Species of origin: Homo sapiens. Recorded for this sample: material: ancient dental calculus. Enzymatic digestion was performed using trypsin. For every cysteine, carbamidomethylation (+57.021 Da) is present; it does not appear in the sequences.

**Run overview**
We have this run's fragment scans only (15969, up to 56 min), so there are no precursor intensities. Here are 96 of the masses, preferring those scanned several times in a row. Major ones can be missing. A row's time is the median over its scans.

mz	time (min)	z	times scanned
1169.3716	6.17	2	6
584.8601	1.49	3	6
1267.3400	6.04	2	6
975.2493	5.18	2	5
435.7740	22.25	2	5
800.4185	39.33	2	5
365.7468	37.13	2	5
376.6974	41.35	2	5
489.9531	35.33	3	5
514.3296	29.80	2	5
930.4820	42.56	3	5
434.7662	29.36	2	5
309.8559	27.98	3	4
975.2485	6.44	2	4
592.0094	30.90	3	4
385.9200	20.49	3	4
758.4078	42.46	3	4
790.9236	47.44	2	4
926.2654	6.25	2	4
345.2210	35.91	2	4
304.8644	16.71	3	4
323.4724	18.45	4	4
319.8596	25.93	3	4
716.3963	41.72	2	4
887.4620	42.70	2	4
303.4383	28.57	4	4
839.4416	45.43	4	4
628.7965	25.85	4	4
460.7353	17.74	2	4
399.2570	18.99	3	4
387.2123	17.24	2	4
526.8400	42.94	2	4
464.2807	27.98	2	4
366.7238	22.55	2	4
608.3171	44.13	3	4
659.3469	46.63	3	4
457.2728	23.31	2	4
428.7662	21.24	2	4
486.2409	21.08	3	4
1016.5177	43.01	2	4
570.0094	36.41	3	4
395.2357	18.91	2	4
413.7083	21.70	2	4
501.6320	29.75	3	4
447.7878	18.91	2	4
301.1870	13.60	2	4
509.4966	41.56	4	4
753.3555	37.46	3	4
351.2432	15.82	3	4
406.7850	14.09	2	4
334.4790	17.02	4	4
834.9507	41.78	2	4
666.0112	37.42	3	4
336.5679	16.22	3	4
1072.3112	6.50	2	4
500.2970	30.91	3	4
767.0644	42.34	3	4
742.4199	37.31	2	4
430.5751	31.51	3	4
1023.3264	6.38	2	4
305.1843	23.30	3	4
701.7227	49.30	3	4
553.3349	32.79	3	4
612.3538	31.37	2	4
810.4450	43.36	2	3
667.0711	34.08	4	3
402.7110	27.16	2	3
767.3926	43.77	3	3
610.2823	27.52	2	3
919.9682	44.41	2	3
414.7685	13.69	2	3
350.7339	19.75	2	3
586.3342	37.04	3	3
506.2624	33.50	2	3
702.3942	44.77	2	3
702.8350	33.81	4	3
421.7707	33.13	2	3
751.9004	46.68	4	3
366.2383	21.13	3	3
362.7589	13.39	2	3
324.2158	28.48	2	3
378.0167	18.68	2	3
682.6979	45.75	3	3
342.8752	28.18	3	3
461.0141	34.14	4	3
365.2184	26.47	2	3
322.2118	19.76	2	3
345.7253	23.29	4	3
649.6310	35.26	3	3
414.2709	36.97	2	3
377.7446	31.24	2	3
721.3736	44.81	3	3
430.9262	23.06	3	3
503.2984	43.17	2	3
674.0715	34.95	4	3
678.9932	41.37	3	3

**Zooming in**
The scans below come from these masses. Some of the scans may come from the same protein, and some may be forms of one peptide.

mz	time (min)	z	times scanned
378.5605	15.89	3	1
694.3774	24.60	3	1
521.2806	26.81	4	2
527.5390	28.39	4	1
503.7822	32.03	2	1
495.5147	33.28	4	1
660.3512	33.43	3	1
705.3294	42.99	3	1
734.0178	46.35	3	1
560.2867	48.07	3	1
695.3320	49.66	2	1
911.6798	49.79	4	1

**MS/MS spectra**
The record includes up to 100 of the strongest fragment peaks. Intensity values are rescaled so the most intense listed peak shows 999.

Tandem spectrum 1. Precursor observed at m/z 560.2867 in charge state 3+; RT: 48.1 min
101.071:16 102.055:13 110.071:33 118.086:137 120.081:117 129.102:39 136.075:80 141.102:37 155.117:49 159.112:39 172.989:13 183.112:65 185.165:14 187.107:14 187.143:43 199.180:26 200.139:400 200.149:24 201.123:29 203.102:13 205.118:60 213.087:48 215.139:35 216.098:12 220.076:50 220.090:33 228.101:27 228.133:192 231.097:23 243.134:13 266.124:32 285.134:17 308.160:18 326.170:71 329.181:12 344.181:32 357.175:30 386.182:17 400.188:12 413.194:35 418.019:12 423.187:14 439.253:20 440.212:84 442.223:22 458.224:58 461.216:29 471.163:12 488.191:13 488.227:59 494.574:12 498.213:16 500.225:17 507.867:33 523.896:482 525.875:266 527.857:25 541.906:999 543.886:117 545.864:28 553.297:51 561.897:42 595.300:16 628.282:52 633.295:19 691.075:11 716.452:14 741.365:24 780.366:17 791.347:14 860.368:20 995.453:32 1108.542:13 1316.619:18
Fragment ions:
101.071 immonium Q
102.055 immonium E
110.071 immonium H
118.086 y(1)+
120.081 immonium F
136.075 immonium Y
187.107 y(2)-H2O+
200.139 a(2)+
205.118 y(2)+
228.133 b(2)+
326.170 int. IET-H2O
329.181 a(3)+
344.181 int. IET
357.175 b(3)+
386.182 int. TFH
413.194 int. FHQ
440.212 b(4)-H2O+
458.224 b(4)+
500.225 int. NTFH
553.297 b(5)-H2O+
633.295 y(5)+
780.366 y(6)+
995.453 y(8)+
1108.542 y(9)+
Candidate: NIETIINTFHQYSV (very high, 99%)

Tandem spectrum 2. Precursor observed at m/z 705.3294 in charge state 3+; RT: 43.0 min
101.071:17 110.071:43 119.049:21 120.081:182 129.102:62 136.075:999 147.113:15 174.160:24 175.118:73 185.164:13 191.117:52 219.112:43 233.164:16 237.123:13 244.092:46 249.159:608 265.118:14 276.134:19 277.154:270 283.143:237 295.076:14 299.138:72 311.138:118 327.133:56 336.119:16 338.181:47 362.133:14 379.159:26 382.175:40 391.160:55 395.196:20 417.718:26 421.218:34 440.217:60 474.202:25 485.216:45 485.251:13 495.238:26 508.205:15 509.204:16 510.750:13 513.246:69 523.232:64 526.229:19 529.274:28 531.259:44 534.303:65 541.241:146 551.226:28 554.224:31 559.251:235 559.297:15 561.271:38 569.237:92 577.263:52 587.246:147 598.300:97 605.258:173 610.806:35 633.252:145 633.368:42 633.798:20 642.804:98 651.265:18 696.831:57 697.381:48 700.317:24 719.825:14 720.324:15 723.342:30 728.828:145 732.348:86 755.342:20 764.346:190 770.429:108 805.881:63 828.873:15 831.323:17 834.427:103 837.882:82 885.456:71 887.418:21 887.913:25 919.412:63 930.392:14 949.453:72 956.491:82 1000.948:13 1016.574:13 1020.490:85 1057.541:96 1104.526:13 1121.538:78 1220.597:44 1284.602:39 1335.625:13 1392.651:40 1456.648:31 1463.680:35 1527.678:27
Fragment ions: no ion series assigned
Candidate: none found

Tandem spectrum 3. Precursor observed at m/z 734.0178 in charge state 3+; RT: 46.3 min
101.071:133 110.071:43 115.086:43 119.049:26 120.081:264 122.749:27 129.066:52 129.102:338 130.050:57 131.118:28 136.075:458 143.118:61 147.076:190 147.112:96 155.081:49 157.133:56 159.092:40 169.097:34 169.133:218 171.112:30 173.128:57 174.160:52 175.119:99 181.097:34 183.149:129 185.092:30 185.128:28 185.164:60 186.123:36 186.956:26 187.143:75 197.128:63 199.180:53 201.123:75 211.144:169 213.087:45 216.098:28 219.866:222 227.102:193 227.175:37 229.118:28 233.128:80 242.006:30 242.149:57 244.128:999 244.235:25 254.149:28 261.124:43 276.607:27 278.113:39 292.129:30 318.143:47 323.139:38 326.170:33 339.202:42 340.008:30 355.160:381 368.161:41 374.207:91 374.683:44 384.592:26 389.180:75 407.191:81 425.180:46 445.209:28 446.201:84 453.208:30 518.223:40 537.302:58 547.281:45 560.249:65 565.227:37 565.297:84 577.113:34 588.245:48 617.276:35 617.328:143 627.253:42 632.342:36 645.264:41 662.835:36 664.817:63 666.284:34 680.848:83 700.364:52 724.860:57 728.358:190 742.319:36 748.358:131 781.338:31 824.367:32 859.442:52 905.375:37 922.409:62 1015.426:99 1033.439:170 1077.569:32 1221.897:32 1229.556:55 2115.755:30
Fragment ions:
101.071 immonium Q
120.081 immonium F
129.066 y(1)-H2O+
130.050 y(1)-NH3+
136.075 immonium Y
147.076 y(1)+
227.102 y(2)-NH3+
244.128 y(2)+
278.113 int. GYG
318.143 int. YGP
326.170 int. VPE
339.202 int. QPL
355.160 int. PEQ
368.161 b(3)+
374.207 int. PLY
389.180 y(3)-H2O+
407.191 y(3)+
425.180 b(4)+
446.201 int. GPYQ
560.249 a(5)+
565.297 int. PEQPL
588.245 b(5)+
617.328 y(5)+
627.253 b(6)-H2O+
645.264 b(6)+
728.358 y(6)-NH3+
742.319 b(7)+
905.375 b(8)+
1015.426 b(9)-H2O+
1033.439 b(9)+
1229.556 b(11)+
Candidate: FGYGYGPYQPVPEQPLYPQ (very high, 99%)

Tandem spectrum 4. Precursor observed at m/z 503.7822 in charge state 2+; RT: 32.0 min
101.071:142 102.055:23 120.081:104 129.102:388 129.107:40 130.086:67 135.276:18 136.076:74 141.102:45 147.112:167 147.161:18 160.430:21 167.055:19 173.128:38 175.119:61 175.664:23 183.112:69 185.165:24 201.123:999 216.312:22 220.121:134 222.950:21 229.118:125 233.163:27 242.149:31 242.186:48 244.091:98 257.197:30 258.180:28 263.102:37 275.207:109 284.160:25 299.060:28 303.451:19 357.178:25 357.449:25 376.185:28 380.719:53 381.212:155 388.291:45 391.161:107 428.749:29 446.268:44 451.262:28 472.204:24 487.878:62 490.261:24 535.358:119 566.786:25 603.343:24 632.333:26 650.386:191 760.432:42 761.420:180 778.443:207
Fragment ions:
101.071 immonium Q
120.081 immonium F
129.102 y(1)-H2O+
130.086 y(1)-NH3+
147.112 y(1)+
201.123 a(2)+
229.118 b(2)+
242.149 int. LQ
242.186 int. LK
244.091 int. QN(+0.98)
257.197 y(2)-H2O+
258.180 y(2)-NH3+
263.102 int. N(+0.98)F
275.207 y(2)+
357.178 b(3)+
376.185 int. N(+0.98)FL
381.212 y(6)-NH3++
388.291 y(3)+
391.161 int. QN(+0.98)F
446.268 y(7)++
472.204 b(4)+
535.358 y(4)+
650.386 y(5)+
761.420 y(6)-NH3+
778.443 y(6)+
Candidate: DLQN(+0.98)FLKK (very high, 99%)

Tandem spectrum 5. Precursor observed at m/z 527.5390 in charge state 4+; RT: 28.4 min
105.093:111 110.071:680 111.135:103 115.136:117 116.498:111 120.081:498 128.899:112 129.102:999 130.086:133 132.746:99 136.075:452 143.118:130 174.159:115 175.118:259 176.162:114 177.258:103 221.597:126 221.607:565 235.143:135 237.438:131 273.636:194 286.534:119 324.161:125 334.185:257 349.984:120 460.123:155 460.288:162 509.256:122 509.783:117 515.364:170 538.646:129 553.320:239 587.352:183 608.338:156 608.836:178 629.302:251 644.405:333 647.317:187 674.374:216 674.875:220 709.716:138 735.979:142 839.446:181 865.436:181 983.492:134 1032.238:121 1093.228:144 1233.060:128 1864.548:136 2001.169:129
Fragment ions:
110.071 immonium H
120.081 immonium F
129.102 y(1)-H2O+
130.086 y(1)-NH3+
273.636 b(5)++
324.161 b(6)++
334.185 b(3)+
460.288 y(7)++
515.364 y(4)+
553.320 y(9)++
608.338 y(10)-H2O++
608.836 y(10)-NH3++
629.302 b(6)-H2O+
644.405 y(5)+
647.317 b(6)+
674.374 y(11)++
674.875 y(11)++ isotope
Candidate: (+26.02)-LGHPDTLNQGEFKELVRK (very low, 35%)

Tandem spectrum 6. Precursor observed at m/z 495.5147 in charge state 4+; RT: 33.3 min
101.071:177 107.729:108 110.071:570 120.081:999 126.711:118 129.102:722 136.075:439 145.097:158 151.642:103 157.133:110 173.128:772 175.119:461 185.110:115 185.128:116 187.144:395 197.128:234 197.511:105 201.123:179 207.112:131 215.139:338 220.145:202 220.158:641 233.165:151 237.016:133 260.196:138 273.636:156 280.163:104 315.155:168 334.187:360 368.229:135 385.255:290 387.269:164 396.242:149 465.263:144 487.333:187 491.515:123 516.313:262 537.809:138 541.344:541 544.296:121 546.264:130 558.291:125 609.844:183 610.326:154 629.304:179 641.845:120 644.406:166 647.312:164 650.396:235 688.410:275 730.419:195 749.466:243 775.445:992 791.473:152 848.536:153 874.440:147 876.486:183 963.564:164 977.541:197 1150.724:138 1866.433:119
Fragment ions:
101.071 immonium Q
110.071 immonium H
120.081 immonium F
175.119 y(1)+
197.128 b(2)+
273.636 b(5)++
315.155 b(6)-H2O++
334.187 b(3)+
387.269 y(3)+
396.242 y(6)++
516.313 y(4)+
544.296 y(9)-H2O++
546.264 b(5)+
610.326 y(10)++
629.304 b(6)-H2O+
644.406 y(5)+
647.312 b(6)+
791.473 y(6)+
874.440 b(8)+
977.541 y(8)+
Candidate: (+26.02)-LGHPDTLNQGEFKELVR (high, 85%)

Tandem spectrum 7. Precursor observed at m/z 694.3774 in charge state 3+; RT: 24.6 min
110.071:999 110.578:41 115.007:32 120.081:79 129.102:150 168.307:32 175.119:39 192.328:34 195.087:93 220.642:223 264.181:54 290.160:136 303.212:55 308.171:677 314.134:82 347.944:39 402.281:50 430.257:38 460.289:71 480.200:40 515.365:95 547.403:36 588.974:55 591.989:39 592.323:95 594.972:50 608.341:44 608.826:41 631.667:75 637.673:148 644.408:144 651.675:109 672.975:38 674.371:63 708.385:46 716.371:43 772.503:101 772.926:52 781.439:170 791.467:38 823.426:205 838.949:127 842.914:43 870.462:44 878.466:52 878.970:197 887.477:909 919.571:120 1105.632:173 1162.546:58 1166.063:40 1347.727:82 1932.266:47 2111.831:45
Fragment ions:
110.071 immonium H
120.081 immonium F
129.102 y(1)-H2O+
195.087 int. GH
290.160 b(3)-H2O+
303.212 y(2)+
308.171 b(3)+
314.134 int. PDT
402.281 y(3)+
460.289 y(7)++
515.365 y(4)+
591.989 y(15)+++
608.341 y(10)-H2O++
637.673 y(16)+++
644.408 y(5)+
674.371 y(11)++
716.371 b(7)-H2O+
772.503 y(6)+
772.926 y(13)-NH3++
781.439 y(13)++
838.949 y(14)++
878.466 y(15)-H2O++
878.970 y(15)-NH3++
887.477 y(15)++
919.571 y(7)+
1105.632 y(9)+
1162.546 b(11)+
1347.727 y(11)+
Candidate: LGHPDTLNQGEFKELVRK (very high, 99%)

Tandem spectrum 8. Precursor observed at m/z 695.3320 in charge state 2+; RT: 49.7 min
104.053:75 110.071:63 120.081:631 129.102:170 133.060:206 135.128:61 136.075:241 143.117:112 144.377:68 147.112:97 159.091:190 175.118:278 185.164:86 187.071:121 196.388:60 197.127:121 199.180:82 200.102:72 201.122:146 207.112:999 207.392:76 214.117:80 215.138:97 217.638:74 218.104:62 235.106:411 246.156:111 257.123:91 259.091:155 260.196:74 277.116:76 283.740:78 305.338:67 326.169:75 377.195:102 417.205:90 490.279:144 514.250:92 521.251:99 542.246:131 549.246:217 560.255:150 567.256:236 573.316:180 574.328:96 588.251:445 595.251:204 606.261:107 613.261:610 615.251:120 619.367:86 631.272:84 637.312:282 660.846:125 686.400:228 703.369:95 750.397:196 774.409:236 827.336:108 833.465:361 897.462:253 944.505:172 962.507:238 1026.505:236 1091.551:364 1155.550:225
Fragment ions:
104.053 immonium M
120.081 immonium F
175.118 y(1)+
207.112 a(2)+
235.106 b(2)+
246.156 y(2)+
377.195 y(3)+
490.279 y(4)+
573.316 y(5)-CH4SO+
637.312 y(5)+
686.400 y(6)-CH4SO+
750.397 y(6)+
833.465 y(7)-CH4SO+
897.462 y(7)+
962.507 y(8)-CH4SO+
1026.505 y(8)+
1091.551 y(9)-CH4SO+
1155.550 y(9)+
Candidate: SFEEFIM(+15.99)LMAR (very high, 99%)

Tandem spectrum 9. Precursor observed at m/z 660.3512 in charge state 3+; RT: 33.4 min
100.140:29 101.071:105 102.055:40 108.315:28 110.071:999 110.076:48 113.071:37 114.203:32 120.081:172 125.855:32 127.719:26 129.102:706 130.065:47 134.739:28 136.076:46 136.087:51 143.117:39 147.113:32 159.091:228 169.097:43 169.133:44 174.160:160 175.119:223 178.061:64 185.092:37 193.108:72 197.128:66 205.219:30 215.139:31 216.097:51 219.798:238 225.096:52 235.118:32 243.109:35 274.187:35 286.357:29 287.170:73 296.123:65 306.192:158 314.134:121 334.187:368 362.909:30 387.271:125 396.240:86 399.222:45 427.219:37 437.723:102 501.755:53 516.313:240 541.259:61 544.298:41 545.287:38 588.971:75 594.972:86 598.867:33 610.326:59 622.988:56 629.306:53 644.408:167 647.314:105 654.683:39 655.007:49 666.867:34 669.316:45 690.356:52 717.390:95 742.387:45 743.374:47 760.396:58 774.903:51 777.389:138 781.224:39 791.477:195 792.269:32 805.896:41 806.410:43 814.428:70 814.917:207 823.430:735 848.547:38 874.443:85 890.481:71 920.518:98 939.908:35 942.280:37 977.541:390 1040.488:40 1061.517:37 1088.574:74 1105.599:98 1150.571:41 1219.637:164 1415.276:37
The same neutral mass as scan 6, in a different charge state and at about the same time. Shared peaks include scan 6's y(1)+, y(3)+, y(4)+, y(5)+, y(6)+, y(6)++, y(8)+ and y(10)++.
Fragment ions:
101.071 immonium Q
102.055 immonium E
110.071 immonium H
120.081 immonium F
169.133 a(2)+
175.119 y(1)+
197.128 b(2)+
215.139 int. TL
235.118 int. HP
243.109 int. NQ
274.187 y(2)+
296.123 int. PDT-H2O
306.192 a(3)+
314.134 int. PDT
334.187 b(3)+
387.271 y(3)+
396.240 y(6)++
427.219 int. PDTL
437.723 b(8)++
501.755 b(9)++
516.313 y(4)+
541.259 int. PDTLN
544.298 y(9)-H2O++
594.972 y(15)+++
610.326 y(10)++
629.306 b(6)-H2O+
644.408 y(5)+
647.314 b(6)+
666.867 y(11)++
669.316 int. PDTLNQ
717.390 y(12)++
742.387 b(7)-H2O+
760.396 b(7)+
774.903 y(13)++
791.477 y(6)+
814.428 y(14)-H2O++
814.917 y(14)-NH3++
823.430 y(14)++
874.443 b(8)+
920.518 y(7)+
977.541 y(8)+
1088.574 y(9)-NH3+
1105.599 y(9)+
1219.637 y(10)+
Candidate: (+26.02)-LGHPDTLNQGEFKELVR (high, 85%)

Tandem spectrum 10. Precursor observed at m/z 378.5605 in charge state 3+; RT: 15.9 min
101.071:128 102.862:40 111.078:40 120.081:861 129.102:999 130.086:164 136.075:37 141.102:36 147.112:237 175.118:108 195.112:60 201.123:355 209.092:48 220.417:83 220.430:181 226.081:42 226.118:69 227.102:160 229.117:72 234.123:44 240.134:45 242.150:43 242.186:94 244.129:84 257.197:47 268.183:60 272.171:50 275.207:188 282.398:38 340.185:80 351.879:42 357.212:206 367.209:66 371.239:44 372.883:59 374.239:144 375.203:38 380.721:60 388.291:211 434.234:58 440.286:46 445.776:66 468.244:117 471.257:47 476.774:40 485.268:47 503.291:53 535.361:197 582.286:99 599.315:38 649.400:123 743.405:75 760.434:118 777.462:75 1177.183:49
Against scan 4, the neutral mass is about 127.11 Da heavier. Shared peaks include scan 4's y(1)+, y(2)+, y(3)+ and y(4)+. Moved by the same mass: that scan's b(4)+ to 599.315 (b(5)+ here).
Fragment ions:
101.071 immonium Q
120.081 immonium F
129.102 y(1)-H2O+
130.086 y(1)-NH3+
147.112 y(1)+
201.123 int. DL-CO
226.118 b(2)-H2O+
227.102 b(2)-NH3+
229.117 int. DL
242.150 int. LQ
242.186 int. LK
244.129 b(2)+
257.197 y(2)-H2O+
268.183 y(4)++
275.207 y(2)+
340.185 b(3)-NH3+
357.212 b(3)+
372.883 parent-NH3+++
375.203 int. NFL
380.721 y(6)-NH3++
388.291 y(3)+
445.776 y(7)++
468.244 b(4)-NH3+
485.268 b(4)+
503.291 y(8)++
535.361 y(4)+
582.286 b(5)-NH3+
599.315 b(5)+
649.400 y(5)+
760.434 y(6)-NH3+
777.462 y(6)+
Candidate: KDLQNFLKK (very high, 99%)

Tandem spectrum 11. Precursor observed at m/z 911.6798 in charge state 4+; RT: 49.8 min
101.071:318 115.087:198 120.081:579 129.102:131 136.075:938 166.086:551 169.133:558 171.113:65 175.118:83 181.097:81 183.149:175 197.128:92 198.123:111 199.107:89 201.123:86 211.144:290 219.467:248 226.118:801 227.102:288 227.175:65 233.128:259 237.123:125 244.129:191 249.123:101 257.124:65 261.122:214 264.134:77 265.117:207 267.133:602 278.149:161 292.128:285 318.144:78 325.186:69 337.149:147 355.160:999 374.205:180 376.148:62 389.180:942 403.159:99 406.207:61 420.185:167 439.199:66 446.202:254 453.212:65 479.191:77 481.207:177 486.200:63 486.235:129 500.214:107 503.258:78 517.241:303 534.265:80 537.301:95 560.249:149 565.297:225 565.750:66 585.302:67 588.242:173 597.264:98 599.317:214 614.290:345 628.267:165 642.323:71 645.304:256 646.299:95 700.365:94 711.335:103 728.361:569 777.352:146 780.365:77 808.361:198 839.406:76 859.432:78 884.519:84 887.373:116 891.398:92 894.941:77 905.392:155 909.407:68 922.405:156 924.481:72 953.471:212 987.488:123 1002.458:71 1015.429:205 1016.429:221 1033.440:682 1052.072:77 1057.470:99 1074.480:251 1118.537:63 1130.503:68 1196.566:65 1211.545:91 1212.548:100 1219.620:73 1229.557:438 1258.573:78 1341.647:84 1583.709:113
Against scan 3, the neutral mass is about 1443.66 Da heavier. Recurring here: that scan's b(5)+, b(8)+, b(9)+ and b(11)+.
Fragment ions:
101.071 immonium Q
120.081 immonium F
136.075 immonium Y
166.086 y(1)+
249.123 y(2)-H2O+
267.133 y(2)+
318.144 int. YGP
325.186 int. QPV
337.149 int. PEQ-H2O
355.160 int. PEQ
374.205 int. PLY
389.180 int. PYQ
420.185 int. QYQ
446.202 int. GPYQ
481.207 int. YGPY
486.235 int. PYQP
517.241 int. QPYQ
560.249 a(5)+
565.297 int. PEQPL
585.302 int. PYQPV
588.242 b(5)+
599.317 int. PLYPQ
614.290 int. PQPYQ
728.361 int. PEQPLY
777.352 int. PYQPQY
808.361 int. PQYQQY
887.373 b(8)-H2O+
905.392 b(8)+
1015.429 b(9)-H2O+
1016.429 b(9)-H2O+ isotope
1033.440 b(9)+
1057.470 y(8)-NH3+
1074.480 y(8)+
1130.503 b(10)+
1211.545 b(11)-H2O+
1212.548 b(11)-H2O+ isotope
1229.557 b(11)+
1583.709 b(14)+
Candidate: FGYGYGPYQPVPEQPLYPQPYQPQYQQYTF (high, 90%)

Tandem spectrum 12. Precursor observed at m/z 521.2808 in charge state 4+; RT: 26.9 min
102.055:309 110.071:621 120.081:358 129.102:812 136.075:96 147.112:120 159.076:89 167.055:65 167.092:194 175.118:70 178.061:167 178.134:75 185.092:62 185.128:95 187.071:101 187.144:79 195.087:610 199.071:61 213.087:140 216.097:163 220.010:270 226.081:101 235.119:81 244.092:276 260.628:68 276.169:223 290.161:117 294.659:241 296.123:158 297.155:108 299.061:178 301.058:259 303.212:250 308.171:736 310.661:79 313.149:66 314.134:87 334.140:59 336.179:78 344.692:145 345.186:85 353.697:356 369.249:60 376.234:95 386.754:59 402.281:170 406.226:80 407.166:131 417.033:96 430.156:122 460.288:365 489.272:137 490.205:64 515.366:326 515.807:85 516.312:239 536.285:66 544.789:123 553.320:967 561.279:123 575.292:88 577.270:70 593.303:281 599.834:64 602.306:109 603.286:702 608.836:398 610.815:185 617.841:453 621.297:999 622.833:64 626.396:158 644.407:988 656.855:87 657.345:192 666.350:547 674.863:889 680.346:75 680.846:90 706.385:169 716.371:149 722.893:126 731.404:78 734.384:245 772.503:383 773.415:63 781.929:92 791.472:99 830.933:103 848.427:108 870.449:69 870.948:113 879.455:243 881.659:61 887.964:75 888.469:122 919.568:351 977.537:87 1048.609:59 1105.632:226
Compared with scan 7, this peptide measures about 0.98 Da heavier. Shared peaks include scan 7's y(2)+, y(3)+, y(4)+, y(5)+, y(6)+, y(7)+, y(7)++ and y(9)+. Moved by the same mass, divided by the ion's charge: that scan's y(11)++ to 674.863, y(13)++ to 781.929, y(15)++ to 887.964.
Fragment ions:
102.055 immonium E
110.071 immonium H
120.081 immonium F
129.102 y(1)-H2O+
147.112 y(1)+
159.076 int. Q(+0.98)G-CO
167.092 int. GH-CO
185.092 int. PD-CO
187.071 int. Q(+0.98)G
195.087 int. GH
213.087 int. PD
216.097 int. NQ(+0.98)-CO
235.119 int. HP
244.092 int. NQ(+0.98)
260.628 b(5)++
276.169 int. FK
290.161 b(3)-H2O+
296.123 int. PDT-H2O
303.212 y(2)+
308.171 b(3)+
314.134 int. PDT
334.140 int. GEF
386.754 y(6)++
402.281 y(3)+
407.166 int. GHPD
430.156 int. NQ(+0.98)GE
460.288 y(7)++
515.366 y(4)+
515.807 y(8)-H2O++
553.320 y(9)++
593.303 a(6)+
603.286 b(6)-H2O+
608.836 y(10)-H2O++
617.841 y(10)++
621.297 b(6)+
626.396 y(5)-H2O+
644.407 y(5)+
666.350 y(11)-NH3++
674.863 y(11)++
706.385 a(7)+
716.371 b(7)-H2O+
722.893 y(12)-NH3++
731.404 y(12)++
734.384 b(7)+
772.503 y(6)+
773.415 y(13)-NH3++
781.929 y(13)++
830.933 y(14)-NH3++
848.427 b(8)+
879.455 y(15)-NH3++
887.964 y(15)++
888.469 y(15)++ isotope
919.568 y(7)+
1048.609 y(8)+
1105.632 y(9)+
Candidate: LGHPDTLNQ(+0.98)GEFKELVRK (very high, 98%)

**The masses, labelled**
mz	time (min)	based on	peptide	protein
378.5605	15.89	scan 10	KDLQNFLKK	S100A9
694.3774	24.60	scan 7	LGHPDTLNQGEFKELVRK	S100A9
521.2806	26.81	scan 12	LGHPDTLNQ(+0.98)GEFKELVRK	S100A9
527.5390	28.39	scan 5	(+26.02)-LGHPDTLNQGEFKELVRK (only a guess)	S100A9, if the peptide is right
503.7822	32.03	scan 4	DLQN(+0.98)FLKK	S100A9
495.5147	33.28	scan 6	(+26.02)-LGHPDTLNQGEFKELVR	S100A9
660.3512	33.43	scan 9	(+26.02)-LGHPDTLNQGEFKELVR	S100A9
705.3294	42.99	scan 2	not assigned	-
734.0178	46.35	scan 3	FGYGYGPYQPVPEQPLYPQ	STATH
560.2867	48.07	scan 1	NIETIINTFHQYSV	S100A9
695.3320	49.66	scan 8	SFEEFIM(+15.99)LMAR	S100A9
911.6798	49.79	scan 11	FGYGYGPYQPVPEQPLYPQPYQPQYQQYTF	STATH

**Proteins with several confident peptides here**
- Scans 1, 4, 6, 7, 8, 9, 10 and 12: 6 peptides of Protein S100-A9 (S100A9, P06702). These scans cover residues 11-24, 26-51 and 75-85 of its 114 residues. Scan 5 may belong here too.
- Scans 3 and 11: 2 peptides of Statherin (STATH, P02808). These scans cover residues 33-62 of its 62 residues.